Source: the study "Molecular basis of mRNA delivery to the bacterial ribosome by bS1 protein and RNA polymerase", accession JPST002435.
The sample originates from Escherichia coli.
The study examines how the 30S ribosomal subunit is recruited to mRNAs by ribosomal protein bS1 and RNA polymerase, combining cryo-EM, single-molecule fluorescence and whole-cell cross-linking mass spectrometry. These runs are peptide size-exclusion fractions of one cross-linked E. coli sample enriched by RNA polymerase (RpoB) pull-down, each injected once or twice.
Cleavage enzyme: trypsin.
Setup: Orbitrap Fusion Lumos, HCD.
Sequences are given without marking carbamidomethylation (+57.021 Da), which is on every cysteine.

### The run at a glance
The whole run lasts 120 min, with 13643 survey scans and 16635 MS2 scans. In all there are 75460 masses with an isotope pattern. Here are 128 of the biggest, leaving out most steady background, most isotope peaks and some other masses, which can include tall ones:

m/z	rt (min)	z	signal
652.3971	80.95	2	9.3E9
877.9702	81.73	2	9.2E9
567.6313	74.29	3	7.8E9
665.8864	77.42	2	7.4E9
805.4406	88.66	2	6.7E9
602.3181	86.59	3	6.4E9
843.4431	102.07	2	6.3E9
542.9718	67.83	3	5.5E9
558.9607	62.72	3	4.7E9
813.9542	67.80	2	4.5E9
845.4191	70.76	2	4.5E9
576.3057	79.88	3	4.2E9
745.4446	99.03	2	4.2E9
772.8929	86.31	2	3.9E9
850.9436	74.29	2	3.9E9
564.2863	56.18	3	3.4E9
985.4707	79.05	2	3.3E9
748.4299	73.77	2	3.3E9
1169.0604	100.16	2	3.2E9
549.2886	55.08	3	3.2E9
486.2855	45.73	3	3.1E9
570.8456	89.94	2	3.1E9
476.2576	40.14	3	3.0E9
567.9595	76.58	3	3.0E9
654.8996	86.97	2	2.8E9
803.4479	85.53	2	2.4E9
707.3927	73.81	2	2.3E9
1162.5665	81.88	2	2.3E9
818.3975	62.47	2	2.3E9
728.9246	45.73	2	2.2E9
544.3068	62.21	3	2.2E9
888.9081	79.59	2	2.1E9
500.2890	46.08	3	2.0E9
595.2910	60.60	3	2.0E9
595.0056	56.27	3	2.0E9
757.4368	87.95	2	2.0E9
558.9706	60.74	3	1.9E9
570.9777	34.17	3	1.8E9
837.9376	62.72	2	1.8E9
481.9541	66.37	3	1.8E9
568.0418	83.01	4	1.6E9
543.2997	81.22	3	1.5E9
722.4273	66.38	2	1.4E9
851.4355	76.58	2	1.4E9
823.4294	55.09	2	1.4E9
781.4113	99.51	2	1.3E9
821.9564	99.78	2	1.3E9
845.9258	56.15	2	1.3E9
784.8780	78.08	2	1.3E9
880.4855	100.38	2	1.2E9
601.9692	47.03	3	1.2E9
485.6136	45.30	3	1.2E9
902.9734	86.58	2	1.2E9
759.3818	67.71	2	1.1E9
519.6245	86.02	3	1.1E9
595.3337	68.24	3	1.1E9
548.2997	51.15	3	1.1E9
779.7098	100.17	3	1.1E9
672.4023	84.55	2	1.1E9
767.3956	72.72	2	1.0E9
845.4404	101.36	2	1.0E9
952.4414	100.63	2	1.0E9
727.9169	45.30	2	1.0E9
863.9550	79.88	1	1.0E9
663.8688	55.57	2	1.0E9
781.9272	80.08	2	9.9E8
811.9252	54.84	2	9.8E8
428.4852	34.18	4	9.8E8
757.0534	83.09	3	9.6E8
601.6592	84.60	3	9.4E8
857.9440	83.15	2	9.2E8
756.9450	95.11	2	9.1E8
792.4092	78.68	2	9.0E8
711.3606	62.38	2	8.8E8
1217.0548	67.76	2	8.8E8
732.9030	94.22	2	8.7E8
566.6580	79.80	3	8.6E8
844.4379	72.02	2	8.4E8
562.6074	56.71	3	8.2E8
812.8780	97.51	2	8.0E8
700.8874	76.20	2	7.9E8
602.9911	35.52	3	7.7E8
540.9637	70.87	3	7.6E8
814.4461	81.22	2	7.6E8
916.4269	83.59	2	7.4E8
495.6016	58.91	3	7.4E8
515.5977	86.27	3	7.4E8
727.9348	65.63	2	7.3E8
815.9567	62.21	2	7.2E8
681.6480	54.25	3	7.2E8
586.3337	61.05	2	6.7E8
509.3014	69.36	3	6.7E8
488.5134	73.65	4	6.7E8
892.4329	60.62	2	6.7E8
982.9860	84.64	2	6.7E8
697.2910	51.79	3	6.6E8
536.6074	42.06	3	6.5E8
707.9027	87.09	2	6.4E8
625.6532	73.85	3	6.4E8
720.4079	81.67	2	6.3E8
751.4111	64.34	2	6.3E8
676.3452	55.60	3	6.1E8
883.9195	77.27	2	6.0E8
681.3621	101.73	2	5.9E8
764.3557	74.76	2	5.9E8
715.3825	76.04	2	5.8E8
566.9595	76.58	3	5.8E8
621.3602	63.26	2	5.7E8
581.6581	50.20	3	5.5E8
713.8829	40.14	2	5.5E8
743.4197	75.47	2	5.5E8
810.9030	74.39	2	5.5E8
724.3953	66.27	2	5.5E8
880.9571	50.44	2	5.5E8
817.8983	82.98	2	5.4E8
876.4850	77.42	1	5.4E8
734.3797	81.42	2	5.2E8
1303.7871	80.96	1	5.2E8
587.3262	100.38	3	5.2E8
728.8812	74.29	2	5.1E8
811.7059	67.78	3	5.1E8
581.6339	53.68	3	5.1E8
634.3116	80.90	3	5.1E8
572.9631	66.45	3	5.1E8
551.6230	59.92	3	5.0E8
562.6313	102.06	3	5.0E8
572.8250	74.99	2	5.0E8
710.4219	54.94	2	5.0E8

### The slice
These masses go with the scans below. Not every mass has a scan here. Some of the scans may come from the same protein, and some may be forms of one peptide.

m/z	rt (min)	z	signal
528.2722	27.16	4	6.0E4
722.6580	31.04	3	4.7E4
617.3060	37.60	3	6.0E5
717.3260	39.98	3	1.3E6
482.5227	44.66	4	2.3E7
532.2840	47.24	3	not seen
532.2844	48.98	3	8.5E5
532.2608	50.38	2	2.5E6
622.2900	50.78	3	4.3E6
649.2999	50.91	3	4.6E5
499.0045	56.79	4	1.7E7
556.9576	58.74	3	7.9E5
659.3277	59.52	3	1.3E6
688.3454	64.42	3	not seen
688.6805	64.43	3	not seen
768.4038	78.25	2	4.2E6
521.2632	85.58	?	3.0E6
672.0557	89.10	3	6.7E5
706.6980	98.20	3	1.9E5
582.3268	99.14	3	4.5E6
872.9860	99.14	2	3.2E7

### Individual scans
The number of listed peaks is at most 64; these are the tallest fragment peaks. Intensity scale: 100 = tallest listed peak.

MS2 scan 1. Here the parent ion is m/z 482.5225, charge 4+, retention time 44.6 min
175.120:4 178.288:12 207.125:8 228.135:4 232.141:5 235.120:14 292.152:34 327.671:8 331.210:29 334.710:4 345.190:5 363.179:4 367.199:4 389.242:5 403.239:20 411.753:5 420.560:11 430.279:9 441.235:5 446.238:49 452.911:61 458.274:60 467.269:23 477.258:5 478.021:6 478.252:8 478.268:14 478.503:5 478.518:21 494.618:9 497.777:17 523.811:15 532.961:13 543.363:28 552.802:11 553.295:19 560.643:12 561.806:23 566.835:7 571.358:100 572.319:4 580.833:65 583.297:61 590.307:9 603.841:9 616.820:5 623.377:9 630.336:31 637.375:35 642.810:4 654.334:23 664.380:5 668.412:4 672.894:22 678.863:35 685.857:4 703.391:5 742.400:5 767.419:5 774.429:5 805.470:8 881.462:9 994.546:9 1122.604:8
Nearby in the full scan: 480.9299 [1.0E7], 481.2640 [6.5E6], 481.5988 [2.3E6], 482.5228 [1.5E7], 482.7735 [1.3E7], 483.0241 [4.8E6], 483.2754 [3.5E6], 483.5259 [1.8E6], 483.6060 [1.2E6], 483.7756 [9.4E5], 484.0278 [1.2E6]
Annotated peaks: 175.120 (y1), 232.141 (y2), 331.210 (y3), 446.238 (y4), 583.297 (y5), 292.152 (y5²⁺), 654.334 (y6), 327.671 (y6²⁺), 767.419 (y7), 881.462 (y8), 441.235 (y8²⁺), 994.546 (y9), 497.777 (y9²⁺), 1122.604 (y10), 561.806 (y10²⁺), 630.336 (y11²⁺), 420.560 (y11³⁺), 678.863 (y12²⁺), 452.911 (y12³⁺), 345.190 (b3), 458.274 (b4), 571.358 (b5), 668.412 (b6), 334.710 (b6²⁺), 805.470 (b7), 403.239 (b7²⁺), 467.269 (b8²⁺), 523.811 (b9²⁺), 580.833 (b10²⁺), 637.375 (b11²⁺), 672.894 (b12²⁺), 494.618 (b13³⁺), 532.961 (b14³⁺), 552.802 (y10-H2O²⁺), 553.295 (y10-NH3²⁺), 572.319 (b10-NH3²⁺), 664.380 (b12-NH3²⁺), 430.279 (a4), 543.363 (a5), 478.021 (parent-H2O⁴⁺), 478.268 (parent-NH3⁴⁺), 207.125 (int PH-CO), 228.135 (int LN), 235.120 (int PH), 363.179 (int PHQ), 590.307 (int PHQLN), 703.391 (int PHQLNI), 478.518 (parent-NH3⁴⁺ 13C)
Match: RTSLIPHQLNIAHDVGR
Estimated confidence: 0.99
Source protein: RNA polymerase-associated protein RapA (rapA, P60241)

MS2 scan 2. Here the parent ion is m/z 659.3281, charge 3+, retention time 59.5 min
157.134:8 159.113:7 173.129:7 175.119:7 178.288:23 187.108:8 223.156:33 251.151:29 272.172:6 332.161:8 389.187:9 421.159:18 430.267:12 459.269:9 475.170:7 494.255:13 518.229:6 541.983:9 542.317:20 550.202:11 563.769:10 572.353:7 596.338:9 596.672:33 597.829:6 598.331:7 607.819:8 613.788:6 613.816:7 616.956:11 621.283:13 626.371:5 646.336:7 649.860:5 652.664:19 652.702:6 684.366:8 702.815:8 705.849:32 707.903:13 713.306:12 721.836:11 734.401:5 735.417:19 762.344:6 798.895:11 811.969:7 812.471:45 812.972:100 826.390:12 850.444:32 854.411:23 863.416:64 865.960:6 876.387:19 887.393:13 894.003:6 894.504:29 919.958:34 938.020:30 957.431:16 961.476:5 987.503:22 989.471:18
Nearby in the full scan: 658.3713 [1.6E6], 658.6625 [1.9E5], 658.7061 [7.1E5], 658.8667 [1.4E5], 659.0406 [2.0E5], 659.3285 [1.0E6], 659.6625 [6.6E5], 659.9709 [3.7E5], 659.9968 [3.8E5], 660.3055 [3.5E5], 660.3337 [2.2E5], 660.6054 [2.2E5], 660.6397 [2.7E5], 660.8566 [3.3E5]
Annotated peaks: 175.119 (y1), 459.269 (y4), 572.353 (y5), 735.417 (y6), 850.444 (y7), 987.503 (y8), 494.255 (y8²⁺), 607.819 (y10²⁺), 798.895 (y14²⁺), 863.416 (y15²⁺), 919.958 (y16²⁺), 251.151 (b2), 762.344 (b7), 876.387 (b8), 989.471 (b9), 563.769 (b10²⁺), 621.283 (b11²⁺), 702.815 (b12²⁺), 854.411 (y15-H2O²⁺), 223.156 (a2), 961.476 (a9)
Match: HIEIN[Ammonia-loss]GDNLHDYLGVQR
Estimated confidence: 0.65
Source protein: Lon protease (lon, P0A9M0), if the peptide is right

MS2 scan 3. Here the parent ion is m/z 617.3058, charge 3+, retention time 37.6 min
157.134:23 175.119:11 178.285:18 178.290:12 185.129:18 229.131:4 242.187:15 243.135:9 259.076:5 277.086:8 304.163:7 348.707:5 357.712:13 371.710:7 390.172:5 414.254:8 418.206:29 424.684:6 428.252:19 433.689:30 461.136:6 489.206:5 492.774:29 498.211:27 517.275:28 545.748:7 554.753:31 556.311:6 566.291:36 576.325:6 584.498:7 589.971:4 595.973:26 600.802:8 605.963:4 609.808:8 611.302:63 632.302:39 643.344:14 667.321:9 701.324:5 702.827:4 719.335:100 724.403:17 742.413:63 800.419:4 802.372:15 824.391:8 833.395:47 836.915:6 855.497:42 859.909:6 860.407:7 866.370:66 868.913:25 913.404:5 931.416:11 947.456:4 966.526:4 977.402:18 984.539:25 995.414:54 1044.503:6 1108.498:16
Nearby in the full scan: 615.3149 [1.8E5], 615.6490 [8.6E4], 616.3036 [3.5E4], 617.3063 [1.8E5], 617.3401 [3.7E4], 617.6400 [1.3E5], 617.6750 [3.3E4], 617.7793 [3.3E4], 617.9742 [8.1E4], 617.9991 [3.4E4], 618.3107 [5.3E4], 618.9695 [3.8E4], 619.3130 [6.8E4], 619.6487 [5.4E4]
Annotated peaks: 175.119 (y1), 304.163 (y2), 418.206 (y3), 517.275 (y4), 632.302 (y5), 719.335 (y6), 866.370 (y7), 433.689 (y7²⁺), 995.414 (y8), 498.211 (y8²⁺), 1108.498 (y9), 554.753 (y9²⁺), 833.395 (y14²⁺), 868.913 (y15²⁺), 185.129 (b2), 428.252 (b4), 556.311 (b5), 643.344 (b6), 742.413 (b7), 371.710 (b7²⁺), 855.497 (b8), 984.539 (b9), 492.774 (b9²⁺), 566.291 (b10²⁺), 609.808 (b11²⁺), 667.321 (b12²⁺), 701.324 (y6-H2O), 802.372 (y7-CH4SO), 424.684 (y7-H2O²⁺), 931.416 (y8-CH4SO), 977.402 (y8-H2O), 489.206 (y8-H2O²⁺), 1044.503 (y9-CH4SO), 545.748 (y9-H2O²⁺), 702.827 (y12-H2O²⁺), 824.391 (y14-H2O²⁺), 836.915 (y15-CH4SO²⁺), 859.909 (y15-H2O²⁺), 860.407 (y15-NH3²⁺), 724.403 (b7-H2O), 966.526 (b9-H2O), 600.802 (b11-H2O²⁺), 157.134 (a2), 595.973 (parent-CH4SO³⁺), 611.302 (parent-H2O³⁺), 243.135 (int LE), 259.076 (int EM[Oxidation]-H2O), 277.086 (int EM[Oxidation]), 390.172 (int LEM[Oxidation])
Match: LADKQSVLEM[Oxidation]SDVNER
Estimated confidence: 0.99
Source protein: Lon protease (lon, P0A9M0)

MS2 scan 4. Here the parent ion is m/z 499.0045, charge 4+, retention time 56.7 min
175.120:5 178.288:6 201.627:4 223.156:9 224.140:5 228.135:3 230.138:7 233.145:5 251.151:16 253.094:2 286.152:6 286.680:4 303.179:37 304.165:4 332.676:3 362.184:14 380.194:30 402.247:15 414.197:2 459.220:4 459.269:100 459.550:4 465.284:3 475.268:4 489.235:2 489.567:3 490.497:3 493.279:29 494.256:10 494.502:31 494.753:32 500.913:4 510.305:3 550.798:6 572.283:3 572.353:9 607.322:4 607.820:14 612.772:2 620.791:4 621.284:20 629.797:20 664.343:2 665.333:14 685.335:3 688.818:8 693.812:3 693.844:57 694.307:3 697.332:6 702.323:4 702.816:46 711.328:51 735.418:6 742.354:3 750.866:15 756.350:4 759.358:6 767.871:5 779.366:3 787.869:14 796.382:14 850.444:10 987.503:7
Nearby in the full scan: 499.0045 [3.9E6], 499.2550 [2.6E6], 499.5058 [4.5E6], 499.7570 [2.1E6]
Annotated peaks: 175.120 (y1), 303.179 (y2), 402.247 (y3), 201.627 (y3²⁺), 459.269 (y4), 230.138 (y4²⁺), 572.353 (y5), 286.680 (y5²⁺), 735.418 (y6), 850.444 (y7), 987.503 (y8), 494.256 (y8²⁺), 550.798 (y9²⁺), 607.820 (y10²⁺), 665.333 (y11²⁺), 693.844 (y12²⁺), 750.866 (y13²⁺), 500.913 (y13³⁺), 251.151 (b2), 380.194 (b3), 493.279 (b4), 607.322 (b5), 304.165 (b5²⁺), 664.343 (b6), 332.676 (b6²⁺), 779.366 (b7), 572.283 (b10²⁺), 629.797 (b11²⁺), 711.328 (b12²⁺), 767.871 (b13²⁺), 796.382 (b14²⁺), 286.152 (y2-NH3), 685.335 (y12-NH3²⁺), 742.354 (y13-NH3²⁺), 362.184 (b3-H2O), 475.268 (b4-H2O), 620.791 (b11-H2O²⁺), 621.284 (b11-NH3²⁺), 702.323 (b12-H2O²⁺), 702.816 (b12-NH3²⁺), 759.358 (b13-NH3²⁺), 787.869 (b14-NH3²⁺), 223.156 (a2), 465.284 (a4), 494.502 (parent-H2O⁴⁺), 494.753 (parent-NH3⁴⁺), 228.135 (int IN), 253.094 (int HD), 414.197 (int EING)
Match: HIEINGDNLHDYLGVQR
Estimated confidence: 0.99
Source protein: Lon protease (lon, P0A9M0)

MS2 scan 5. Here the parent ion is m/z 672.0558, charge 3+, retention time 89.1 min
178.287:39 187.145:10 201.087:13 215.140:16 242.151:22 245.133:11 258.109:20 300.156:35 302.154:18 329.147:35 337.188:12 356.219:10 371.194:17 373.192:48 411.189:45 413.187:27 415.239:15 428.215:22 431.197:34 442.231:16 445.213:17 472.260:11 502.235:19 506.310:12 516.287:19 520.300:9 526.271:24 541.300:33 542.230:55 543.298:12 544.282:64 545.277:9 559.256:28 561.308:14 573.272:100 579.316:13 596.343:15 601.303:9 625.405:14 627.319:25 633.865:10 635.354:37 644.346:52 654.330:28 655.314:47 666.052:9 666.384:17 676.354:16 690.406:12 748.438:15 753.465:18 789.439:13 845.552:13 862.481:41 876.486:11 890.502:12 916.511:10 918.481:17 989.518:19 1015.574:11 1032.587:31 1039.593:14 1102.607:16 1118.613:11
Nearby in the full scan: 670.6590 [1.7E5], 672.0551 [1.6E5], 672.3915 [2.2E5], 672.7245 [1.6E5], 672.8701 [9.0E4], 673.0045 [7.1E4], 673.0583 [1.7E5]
Annotated peaks: 506.310 (y4), 635.354 (y5), 748.438 (y6), 862.481 (y7), 1032.587 (y9), 625.405 (b5), 753.465 (b6), 1039.593 (b9), 520.300 (b9²⁺), 633.865 (b11²⁺), 690.406 (b12²⁺), 666.052 (parent-H2O³⁺), 666.384 (parent-NH3³⁺)
Match: LREILQTQGLNIEALFR
Estimated confidence: 0.99
Source protein: RNA polymerase sigma factor RpoS (rpoS, P13445)

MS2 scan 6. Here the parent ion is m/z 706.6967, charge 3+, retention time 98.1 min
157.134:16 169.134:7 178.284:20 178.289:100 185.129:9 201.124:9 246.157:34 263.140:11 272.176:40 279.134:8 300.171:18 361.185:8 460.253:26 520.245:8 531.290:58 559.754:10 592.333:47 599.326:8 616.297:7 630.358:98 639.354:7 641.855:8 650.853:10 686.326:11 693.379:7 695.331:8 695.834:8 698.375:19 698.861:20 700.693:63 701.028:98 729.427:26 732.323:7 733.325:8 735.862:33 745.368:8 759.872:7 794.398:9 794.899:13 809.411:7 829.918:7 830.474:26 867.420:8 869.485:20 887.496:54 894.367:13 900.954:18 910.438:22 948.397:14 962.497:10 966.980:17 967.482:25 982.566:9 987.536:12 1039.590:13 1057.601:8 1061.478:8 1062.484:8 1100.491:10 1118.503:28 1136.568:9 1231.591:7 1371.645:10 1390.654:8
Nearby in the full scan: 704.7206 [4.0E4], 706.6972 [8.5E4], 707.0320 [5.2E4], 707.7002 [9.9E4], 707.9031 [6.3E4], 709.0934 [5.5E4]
Annotated peaks: 246.157 (y2), 361.185 (y3), 460.253 (y4), 531.290 (y5), 630.358 (y6), 729.427 (y7), 830.474 (y8), 887.496 (y9), 1057.601 (y11), 300.171 (b2), 732.323 (b6), 948.397 (b8), 1061.478 (b9), 1118.503 (b10), 1231.591 (b11), 869.485 (y9-H2O), 982.566 (y10-H2O), 1039.590 (y11-H2O), 641.855 (y13-NH3²⁺), 900.954 (y18-H2O²⁺), 1100.491 (b10-H2O), 1371.645 (b13-H2O), 272.176 (a2), 700.693 (parent-H2O³⁺), 701.028 (parent-NH3³⁺), 201.124 (int IS), 1062.484 (b9 13C)
Match: WISDTESELGLGTVVAVDAR
Estimated confidence: 0.99
Source protein: RNA polymerase-associated protein RapA (rapA, P60241)

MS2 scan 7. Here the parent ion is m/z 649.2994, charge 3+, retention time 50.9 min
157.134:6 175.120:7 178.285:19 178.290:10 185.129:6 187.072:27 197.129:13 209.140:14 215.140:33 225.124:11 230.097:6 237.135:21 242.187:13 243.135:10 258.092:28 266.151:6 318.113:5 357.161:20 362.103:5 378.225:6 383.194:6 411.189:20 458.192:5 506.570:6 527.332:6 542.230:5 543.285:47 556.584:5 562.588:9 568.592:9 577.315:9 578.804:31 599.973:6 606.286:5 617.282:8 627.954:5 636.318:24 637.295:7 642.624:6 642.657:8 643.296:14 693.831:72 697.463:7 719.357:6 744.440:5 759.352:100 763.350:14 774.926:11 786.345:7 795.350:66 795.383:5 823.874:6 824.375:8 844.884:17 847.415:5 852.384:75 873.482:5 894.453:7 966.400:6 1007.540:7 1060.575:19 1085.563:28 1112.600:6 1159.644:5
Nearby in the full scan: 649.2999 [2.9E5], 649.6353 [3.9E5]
Annotated peaks: 175.120 (y1), 744.440 (y6), 873.482 (y7), 1085.563 (y9), 543.285 (y9²⁺), 578.804 (y10²⁺), 636.318 (y11²⁺), 693.831 (y12²⁺), 759.352 (y13²⁺), 823.874 (y14²⁺), 852.384 (y15²⁺), 568.592 (y15³⁺), 606.286 (y16³⁺), 243.135 (b2), 225.124 (b2-H2O), 411.189 (b4-H2O), 542.230 (b5-H2O), 215.140 (a2), 643.296 (parent-H2O³⁺), 157.134 (int AL-CO), 185.129 (int AL), 187.072 (int GE), 242.187 (int LK), 318.113 (int GEM), 362.103 (int MDD), 458.192 (int ENE[Methyl]A), 824.375 (y14²⁺ 13C)
Match: ELGEMDDAPDENE[Methyl]ALKR
Estimated confidence: 0.70
Other possibilities: ELGEMDDAPDENEALK[Methyl]R (0.10)
Source protein: Lon protease (lon, P0A9M0), if the peptide is right

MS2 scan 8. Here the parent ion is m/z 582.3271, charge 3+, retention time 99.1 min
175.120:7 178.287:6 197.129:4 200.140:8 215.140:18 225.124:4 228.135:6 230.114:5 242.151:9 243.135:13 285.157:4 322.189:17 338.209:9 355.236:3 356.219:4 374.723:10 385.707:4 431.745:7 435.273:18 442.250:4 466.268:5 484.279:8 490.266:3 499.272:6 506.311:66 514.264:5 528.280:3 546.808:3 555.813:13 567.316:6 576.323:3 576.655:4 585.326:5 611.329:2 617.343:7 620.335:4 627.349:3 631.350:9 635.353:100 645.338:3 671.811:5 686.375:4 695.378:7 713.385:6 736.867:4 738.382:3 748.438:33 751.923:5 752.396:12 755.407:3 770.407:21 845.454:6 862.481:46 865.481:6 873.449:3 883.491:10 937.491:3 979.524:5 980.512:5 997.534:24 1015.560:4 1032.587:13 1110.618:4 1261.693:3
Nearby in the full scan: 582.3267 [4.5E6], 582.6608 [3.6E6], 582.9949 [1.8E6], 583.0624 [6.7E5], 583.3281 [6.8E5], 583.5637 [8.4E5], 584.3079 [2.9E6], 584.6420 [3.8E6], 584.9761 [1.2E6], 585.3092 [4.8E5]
Compared with scan 5, this peptide measures about 269.19 Da lighter. Recurring here: that scan's y4, y5, y6, y7 and y9. Moved by the same mass: that scan's b5 to 356.219 (b3 here), b6 to 484.279 (b4 here), b9 to 770.407 (b7 here).
Annotated peaks: 175.120 (y1), 322.189 (y2), 435.273 (y3), 506.311 (y4), 635.353 (y5), 748.438 (y6), 374.723 (y6²⁺), 862.481 (y7), 431.745 (y7²⁺), 1032.587 (y9), 1261.693 (y11), 631.350 (y11²⁺), 695.378 (y12²⁺), 751.923 (y13²⁺), 243.135 (b2), 356.219 (b3), 484.279 (b4), 585.326 (b5), 713.385 (b6), 770.407 (b7), 883.491 (b8), 997.534 (b9), 1110.618 (b10), 617.343 (y5-H2O), 845.454 (y7-NH3), 1015.560 (y9-NH3), 686.375 (y12-H2O²⁺), 225.124 (b2-H2O), 338.209 (b3-H2O), 466.268 (b4-H2O), 567.316 (b5-H2O), 752.396 (b7-H2O), 865.481 (b8-H2O), 979.524 (b9-H2O), 980.512 (b9-NH3), 215.140 (a2), 576.323 (parent-H2O³⁺), 576.655 (parent-NH3³⁺), 200.140 (int LN-CO), 228.135 (int LN), 230.114 (int QT), 242.151 (int LQ), 285.157 (int GLN), 355.236 (int ILQ)
Match: EILQTQGLNIEALFR
Estimated confidence: 0.99
Source protein: RNA polymerase sigma factor RpoS (rpoS, P13445)

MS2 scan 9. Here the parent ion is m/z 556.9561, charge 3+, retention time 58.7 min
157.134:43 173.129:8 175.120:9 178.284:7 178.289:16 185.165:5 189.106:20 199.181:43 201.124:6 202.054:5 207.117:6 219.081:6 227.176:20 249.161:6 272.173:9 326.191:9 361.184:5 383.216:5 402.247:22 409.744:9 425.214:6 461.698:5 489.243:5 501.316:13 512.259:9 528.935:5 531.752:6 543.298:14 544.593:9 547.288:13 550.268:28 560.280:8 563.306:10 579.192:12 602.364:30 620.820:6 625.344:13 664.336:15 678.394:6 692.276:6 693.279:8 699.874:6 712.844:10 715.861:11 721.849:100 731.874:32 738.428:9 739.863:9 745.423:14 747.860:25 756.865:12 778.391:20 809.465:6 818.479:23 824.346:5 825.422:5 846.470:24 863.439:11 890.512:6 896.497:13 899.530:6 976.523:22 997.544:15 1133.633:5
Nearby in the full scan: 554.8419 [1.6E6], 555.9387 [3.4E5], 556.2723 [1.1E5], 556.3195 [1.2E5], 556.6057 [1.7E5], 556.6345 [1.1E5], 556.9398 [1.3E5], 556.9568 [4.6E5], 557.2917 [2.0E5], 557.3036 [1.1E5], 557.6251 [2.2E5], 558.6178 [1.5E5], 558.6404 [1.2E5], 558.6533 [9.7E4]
Annotated peaks: 175.120 (y1), 383.216 (y3), 512.259 (y4), 625.344 (y5), 738.428 (y6), 809.465 (y7), 896.497 (y8), 997.544 (y9), 563.306 (y11²⁺), 620.820 (y12²⁺), 664.336 (y13²⁺), 721.849 (y14²⁺), 778.391 (y15²⁺), 227.176 (b2), 712.844 (y14-H2O²⁺), 199.181 (a2)
Match: LLDSDGATSAILEAHR
Estimated confidence: 0.99
Source protein: Multiphosphoryl transfer protein 2 (ptsA, P32670)

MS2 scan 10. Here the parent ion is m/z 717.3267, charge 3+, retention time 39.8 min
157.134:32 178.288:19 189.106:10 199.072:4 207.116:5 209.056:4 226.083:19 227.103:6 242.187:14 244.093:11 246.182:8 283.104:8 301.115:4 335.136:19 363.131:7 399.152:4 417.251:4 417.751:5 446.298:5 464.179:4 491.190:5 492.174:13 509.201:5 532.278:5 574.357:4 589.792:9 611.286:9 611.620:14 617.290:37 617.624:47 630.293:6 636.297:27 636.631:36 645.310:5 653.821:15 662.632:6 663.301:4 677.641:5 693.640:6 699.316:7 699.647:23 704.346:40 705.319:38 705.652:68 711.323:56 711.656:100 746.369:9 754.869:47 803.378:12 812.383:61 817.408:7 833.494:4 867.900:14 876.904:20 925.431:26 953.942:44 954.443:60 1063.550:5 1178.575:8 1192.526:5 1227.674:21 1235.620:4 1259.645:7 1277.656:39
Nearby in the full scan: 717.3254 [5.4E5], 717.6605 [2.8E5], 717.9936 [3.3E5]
Annotated peaks: 246.182 (y2), 446.298 (y4), 574.357 (y5), 833.494 (y7), 417.251 (y7²⁺), 1063.550 (y9), 532.278 (y9²⁺), 1178.575 (y10), 589.792 (y10²⁺), 653.821 (y11²⁺), 704.346 (y12²⁺), 754.869 (y13²⁺), 812.383 (y14²⁺), 876.904 (y15²⁺), 925.431 (y16²⁺), 617.290 (y16³⁺), 953.942 (y17²⁺), 636.297 (y17³⁺), 244.093 (b2), 301.115 (b3), 645.310 (y11-NH3²⁺), 803.378 (y14-H2O²⁺), 867.900 (y15-H2O²⁺), 226.083 (b2-H2O), 283.104 (b3-H2O), 509.201 (b5-H2O), 711.323 (parent-H2O³⁺), 711.656 (parent-NH3³⁺), 227.103 (int PE), 399.152 (int GPED), 617.624 (y16³⁺ 13C), 636.631 (y17³⁺ 13C), 954.443 (y17²⁺ 13C)
Match: ENGPEDTTQDDDMKQSIVK
Estimated confidence: 0.99
Source protein: RNA polymerase sigma factor RpoS (rpoS, P13445)

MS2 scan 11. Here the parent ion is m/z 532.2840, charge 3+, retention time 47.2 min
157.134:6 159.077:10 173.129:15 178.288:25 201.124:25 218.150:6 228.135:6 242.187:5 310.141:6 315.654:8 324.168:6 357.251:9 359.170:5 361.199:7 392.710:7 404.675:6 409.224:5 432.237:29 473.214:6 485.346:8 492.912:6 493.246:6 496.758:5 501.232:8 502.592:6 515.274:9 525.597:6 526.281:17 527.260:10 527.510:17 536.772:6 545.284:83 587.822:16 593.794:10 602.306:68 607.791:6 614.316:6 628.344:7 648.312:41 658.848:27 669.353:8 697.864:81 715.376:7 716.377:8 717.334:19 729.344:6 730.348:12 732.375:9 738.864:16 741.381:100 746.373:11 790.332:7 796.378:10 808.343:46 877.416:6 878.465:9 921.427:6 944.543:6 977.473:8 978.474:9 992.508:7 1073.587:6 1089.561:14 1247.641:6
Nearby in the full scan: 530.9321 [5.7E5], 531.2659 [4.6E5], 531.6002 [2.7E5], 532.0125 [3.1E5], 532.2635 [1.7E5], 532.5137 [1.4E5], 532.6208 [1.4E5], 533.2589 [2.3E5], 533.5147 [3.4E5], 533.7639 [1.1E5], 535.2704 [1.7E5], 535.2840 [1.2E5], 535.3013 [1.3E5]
Annotated peaks: none made
Match: not identified

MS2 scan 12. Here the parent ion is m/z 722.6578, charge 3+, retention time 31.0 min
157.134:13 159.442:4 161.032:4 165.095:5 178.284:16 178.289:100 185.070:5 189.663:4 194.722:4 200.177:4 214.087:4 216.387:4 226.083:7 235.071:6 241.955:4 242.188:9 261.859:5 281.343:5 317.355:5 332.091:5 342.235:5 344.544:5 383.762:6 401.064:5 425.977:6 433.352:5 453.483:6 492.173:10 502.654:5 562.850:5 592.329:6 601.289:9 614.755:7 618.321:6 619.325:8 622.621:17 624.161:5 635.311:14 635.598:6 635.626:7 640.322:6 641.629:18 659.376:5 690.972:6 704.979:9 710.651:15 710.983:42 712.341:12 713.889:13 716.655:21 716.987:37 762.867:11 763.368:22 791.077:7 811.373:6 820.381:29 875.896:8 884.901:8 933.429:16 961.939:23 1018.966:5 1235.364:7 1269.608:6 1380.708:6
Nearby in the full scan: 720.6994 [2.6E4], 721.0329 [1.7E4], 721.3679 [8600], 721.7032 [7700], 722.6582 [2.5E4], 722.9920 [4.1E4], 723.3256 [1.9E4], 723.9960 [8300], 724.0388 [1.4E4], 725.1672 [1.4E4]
Relative to scan 10, this peptide measures about 15.99 Da heavier. Shifted by that mass, divided by the ion's charge: that scan's y12²⁺ to 712.341, y13²⁺ to 762.867, y14²⁺ to 820.381, y15²⁺ to 884.901, y16²⁺ to 933.429.
Annotated peaks: 712.341 (y12²⁺), 762.867 (y13²⁺), 820.381 (y14²⁺), 884.901 (y15²⁺), 933.429 (y16²⁺), 622.621 (y16³⁺), 961.939 (y17²⁺), 641.629 (y17³⁺), 1018.966 (y18²⁺), 811.373 (y14-H2O²⁺), 875.896 (y15-H2O²⁺), 226.083 (b2-H2O), 716.655 (parent-H2O³⁺), 716.987 (parent-NH3³⁺)
Match: ENGPEDTTQDDDM[Oxidation]KQSIVK
Estimated confidence: 0.90
Source protein: RNA polymerase sigma factor RpoS (rpoS, P13445)

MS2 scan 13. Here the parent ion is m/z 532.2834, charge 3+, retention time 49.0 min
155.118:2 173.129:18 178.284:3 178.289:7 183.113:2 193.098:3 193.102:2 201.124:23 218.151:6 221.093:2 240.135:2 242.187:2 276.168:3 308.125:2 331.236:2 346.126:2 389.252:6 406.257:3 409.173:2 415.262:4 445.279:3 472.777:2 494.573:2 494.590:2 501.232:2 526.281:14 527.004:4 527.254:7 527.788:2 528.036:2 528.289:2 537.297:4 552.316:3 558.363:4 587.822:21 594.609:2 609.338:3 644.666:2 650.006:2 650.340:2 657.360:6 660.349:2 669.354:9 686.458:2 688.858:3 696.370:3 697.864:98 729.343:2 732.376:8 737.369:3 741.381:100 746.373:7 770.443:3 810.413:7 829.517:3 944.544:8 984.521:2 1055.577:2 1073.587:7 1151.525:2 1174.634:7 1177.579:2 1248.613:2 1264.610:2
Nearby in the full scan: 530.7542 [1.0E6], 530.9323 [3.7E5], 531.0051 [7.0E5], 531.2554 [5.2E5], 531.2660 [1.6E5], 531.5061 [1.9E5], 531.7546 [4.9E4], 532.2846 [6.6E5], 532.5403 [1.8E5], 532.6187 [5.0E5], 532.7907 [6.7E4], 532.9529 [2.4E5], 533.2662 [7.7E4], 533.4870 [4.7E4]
Annotated peaks: 218.151 (y2), 331.236 (y3), 445.279 (y4), 558.363 (y5), 686.458 (y6), 829.517 (y7), 415.262 (y7²⁺), 944.544 (y8), 472.777 (y8²⁺), 1073.587 (y9), 537.297 (y9²⁺), 1174.634 (y10), 587.822 (y10²⁺), 669.354 (y11²⁺), 697.864 (y12²⁺), 741.381 (y13²⁺), 494.590 (y13³⁺), 201.124 (b2), 1264.610 (b11), 406.257 (y7-H2O²⁺), 1055.577 (y9-H2O), 528.289 (y9-H2O²⁺), 660.349 (y11-H2O²⁺), 688.858 (y12-H2O²⁺), 732.376 (y13-H2O²⁺), 183.113 (b2-H2O), 240.135 (b3-H2O), 173.129 (a2), 526.281 (parent-H2O³⁺), 193.098 (int GY-CO), 221.093 (int GY), 242.187 (int KL), 308.125 (int SGY), 346.126 (int TED), 409.173 (int SGYT)
Match: LSGYTEDE[Methyl]KLNIAK
Estimated confidence: 0.90
Source protein: Lon protease (lon, P0A9M0)

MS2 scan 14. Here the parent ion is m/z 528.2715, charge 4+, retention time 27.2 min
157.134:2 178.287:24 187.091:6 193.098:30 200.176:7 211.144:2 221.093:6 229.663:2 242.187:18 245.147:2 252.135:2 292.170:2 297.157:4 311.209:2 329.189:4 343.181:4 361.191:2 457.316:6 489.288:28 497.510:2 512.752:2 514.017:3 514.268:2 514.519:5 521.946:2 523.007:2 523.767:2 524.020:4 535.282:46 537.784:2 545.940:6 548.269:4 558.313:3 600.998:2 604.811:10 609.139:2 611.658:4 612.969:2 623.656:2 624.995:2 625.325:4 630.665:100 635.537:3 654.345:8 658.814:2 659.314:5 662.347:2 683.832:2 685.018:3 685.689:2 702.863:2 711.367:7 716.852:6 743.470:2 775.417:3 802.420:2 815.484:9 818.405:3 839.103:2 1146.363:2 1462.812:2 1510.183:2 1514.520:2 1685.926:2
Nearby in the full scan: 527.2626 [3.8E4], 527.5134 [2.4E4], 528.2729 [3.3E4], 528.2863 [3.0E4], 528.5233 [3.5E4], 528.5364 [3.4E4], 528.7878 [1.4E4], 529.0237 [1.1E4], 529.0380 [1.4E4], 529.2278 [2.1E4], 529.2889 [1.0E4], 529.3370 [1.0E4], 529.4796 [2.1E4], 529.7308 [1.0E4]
Annotated peaks: none made
Match: unknown

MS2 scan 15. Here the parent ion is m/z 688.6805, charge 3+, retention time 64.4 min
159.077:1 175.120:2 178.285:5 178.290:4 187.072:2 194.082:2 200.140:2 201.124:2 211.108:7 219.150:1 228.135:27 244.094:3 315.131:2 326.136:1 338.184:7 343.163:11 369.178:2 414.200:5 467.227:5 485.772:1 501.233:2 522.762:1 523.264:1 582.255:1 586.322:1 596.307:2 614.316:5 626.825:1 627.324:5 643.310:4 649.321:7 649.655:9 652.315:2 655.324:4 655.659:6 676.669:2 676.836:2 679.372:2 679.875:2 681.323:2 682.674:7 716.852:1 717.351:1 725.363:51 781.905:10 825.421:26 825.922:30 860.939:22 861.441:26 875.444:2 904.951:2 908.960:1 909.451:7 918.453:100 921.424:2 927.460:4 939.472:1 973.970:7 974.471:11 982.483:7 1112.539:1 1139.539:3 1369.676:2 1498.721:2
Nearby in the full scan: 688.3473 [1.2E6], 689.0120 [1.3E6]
Annotated peaks: 175.120 (y1), 338.184 (y2), 467.227 (y3), 582.255 (y4), 681.323 (y5), 927.460 (y7), 1139.539 (y9), 676.836 (y11²⁺), 725.363 (y12²⁺), 781.905 (y13²⁺), 825.421 (y14²⁺), 860.939 (y15²⁺), 918.453 (y16²⁺), 982.483 (y17²⁺), 655.324 (y17³⁺), 228.135 (b2), 343.163 (b3), 414.200 (b4), 501.233 (b5), 614.316 (b6), 909.451 (y7-H2O), 716.852 (y12-NH3²⁺), 973.970 (y17-NH3²⁺), 211.108 (b2-NH3), 326.136 (b3-NH3), 596.307 (b6-H2O), 200.140 (a2), 586.322 (a6), 682.674 (parent-NH3³⁺), 159.077 (int AS), 187.072 (int DA), 201.124 (int SL), 244.094 (int QD), 315.131 (int QDA), 523.264 (int PGRPD), 655.659 (y17³⁺ 13C), 717.351 (y12-NH3²⁺ 13C), 825.922 (y14²⁺ 13C), 861.441 (y15²⁺ 13C), 974.471 (y17-NH3²⁺ 13C)
Match: VQDASLPGRPDFVVDEYR isolated at M+1
Estimated confidence: 0.99
Source protein: DNA mismatch endonuclease Vsr (vsr, P09184)

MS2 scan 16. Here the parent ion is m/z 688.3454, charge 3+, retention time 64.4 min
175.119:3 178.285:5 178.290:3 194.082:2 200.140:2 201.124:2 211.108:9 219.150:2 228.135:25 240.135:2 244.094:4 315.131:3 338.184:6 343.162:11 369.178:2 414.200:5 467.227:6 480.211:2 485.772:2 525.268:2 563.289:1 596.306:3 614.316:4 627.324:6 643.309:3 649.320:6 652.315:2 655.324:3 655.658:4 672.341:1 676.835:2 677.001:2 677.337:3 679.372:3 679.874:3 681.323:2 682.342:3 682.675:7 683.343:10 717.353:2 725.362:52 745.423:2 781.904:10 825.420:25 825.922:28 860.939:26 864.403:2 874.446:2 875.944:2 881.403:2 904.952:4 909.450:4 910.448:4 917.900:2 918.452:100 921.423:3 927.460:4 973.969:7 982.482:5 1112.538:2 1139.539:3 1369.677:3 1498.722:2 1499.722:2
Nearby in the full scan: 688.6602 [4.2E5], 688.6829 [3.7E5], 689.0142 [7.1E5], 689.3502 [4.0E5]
Annotated peaks: 175.119 (y1), 338.184 (y2), 467.227 (y3), 681.323 (y5), 927.460 (y7), 1139.539 (y9), 676.835 (y11²⁺), 725.362 (y12²⁺), 781.904 (y13²⁺), 825.420 (y14²⁺), 860.939 (y15²⁺), 918.452 (y16²⁺), 982.482 (y17²⁺), 655.324 (y17³⁺), 228.135 (b2), 343.162 (b3), 414.200 (b4), 614.316 (b6), 909.450 (y7-H2O), 973.969 (y17-NH3²⁺), 211.108 (b2-NH3), 596.306 (b6-H2O), 683.343 (b13-NH3²⁺), 200.140 (a2), 682.342 (parent-H2O³⁺), 682.675 (parent-NH3³⁺), 201.124 (int SL), 244.094 (int QD), 315.131 (int QDA), 655.658 (y17³⁺ 13C), 677.337 (y11²⁺ 13C), 825.922 (y14²⁺ 13C), 910.448 (y7-H2O 13C)
Match: VQDASLPGRPDFVVDEYR
Estimated confidence: 0.99
Source protein: DNA mismatch endonuclease Vsr (vsr, P09184)

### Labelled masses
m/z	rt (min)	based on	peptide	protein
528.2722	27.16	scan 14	unknown	-
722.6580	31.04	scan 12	ENGPEDTTQDDDM[Oxidation]KQSIVK	rpoS
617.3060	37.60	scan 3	LADKQSVLEM[Oxidation]SDVNER	lon
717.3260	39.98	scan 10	ENGPEDTTQDDDMKQSIVK	rpoS
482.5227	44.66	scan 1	RTSLIPHQLNIAHDVGR	rapA
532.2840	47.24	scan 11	unknown	-
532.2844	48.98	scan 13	LSGYTEDE[Methyl]KLNIAK	lon
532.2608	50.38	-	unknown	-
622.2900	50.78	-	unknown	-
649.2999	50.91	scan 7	ELGEMDDAPDENE[Methyl]ALKR (uncertain)	lon, if the peptide is right
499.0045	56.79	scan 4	HIEINGDNLHDYLGVQR	lon
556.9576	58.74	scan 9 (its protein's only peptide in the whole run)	LLDSDGATSAILEAHR	ptsA (rests on one peptide)
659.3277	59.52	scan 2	HIEIN[Ammonia-loss]GDNLHDYLGVQR (uncertain)	lon, if the peptide is right
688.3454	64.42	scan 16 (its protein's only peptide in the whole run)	VQDASLPGRPDFVVDEYR	vsr (rests on one peptide)
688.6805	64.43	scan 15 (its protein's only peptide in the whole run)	VQDASLPGRPDFVVDEYR isolated at M+1	vsr (rests on one peptide)
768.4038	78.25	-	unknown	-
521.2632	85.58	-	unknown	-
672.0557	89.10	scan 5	LREILQTQGLNIEALFR	rpoS
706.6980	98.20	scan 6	WISDTESELGLGTVVAVDAR	rapA
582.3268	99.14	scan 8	EILQTQGLNIEALFR	rpoS
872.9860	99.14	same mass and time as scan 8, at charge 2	EILQTQGLNIEALFR	rpoS

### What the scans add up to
- Scans 1 and 6: 2 peptides of RNA polymerase-associated protein RapA (rapA, P60241). These scans cover residues 9-28 and 151-167 of its 968 residues.
- Scans 3, 4 and 13: 3 peptides of Lon protease (lon, P0A9M0). These scans cover residues 177-192, 490-503 and 567-583 of its 784 residues. Scans 2 and 7 may belong here too.
- Scans 5, 8, 10 and 12: 3 peptides of RNA polymerase sigma factor RpoS (rpoS, P13445). These scans cover residues 243-261 and 313-329 of its 330 residues.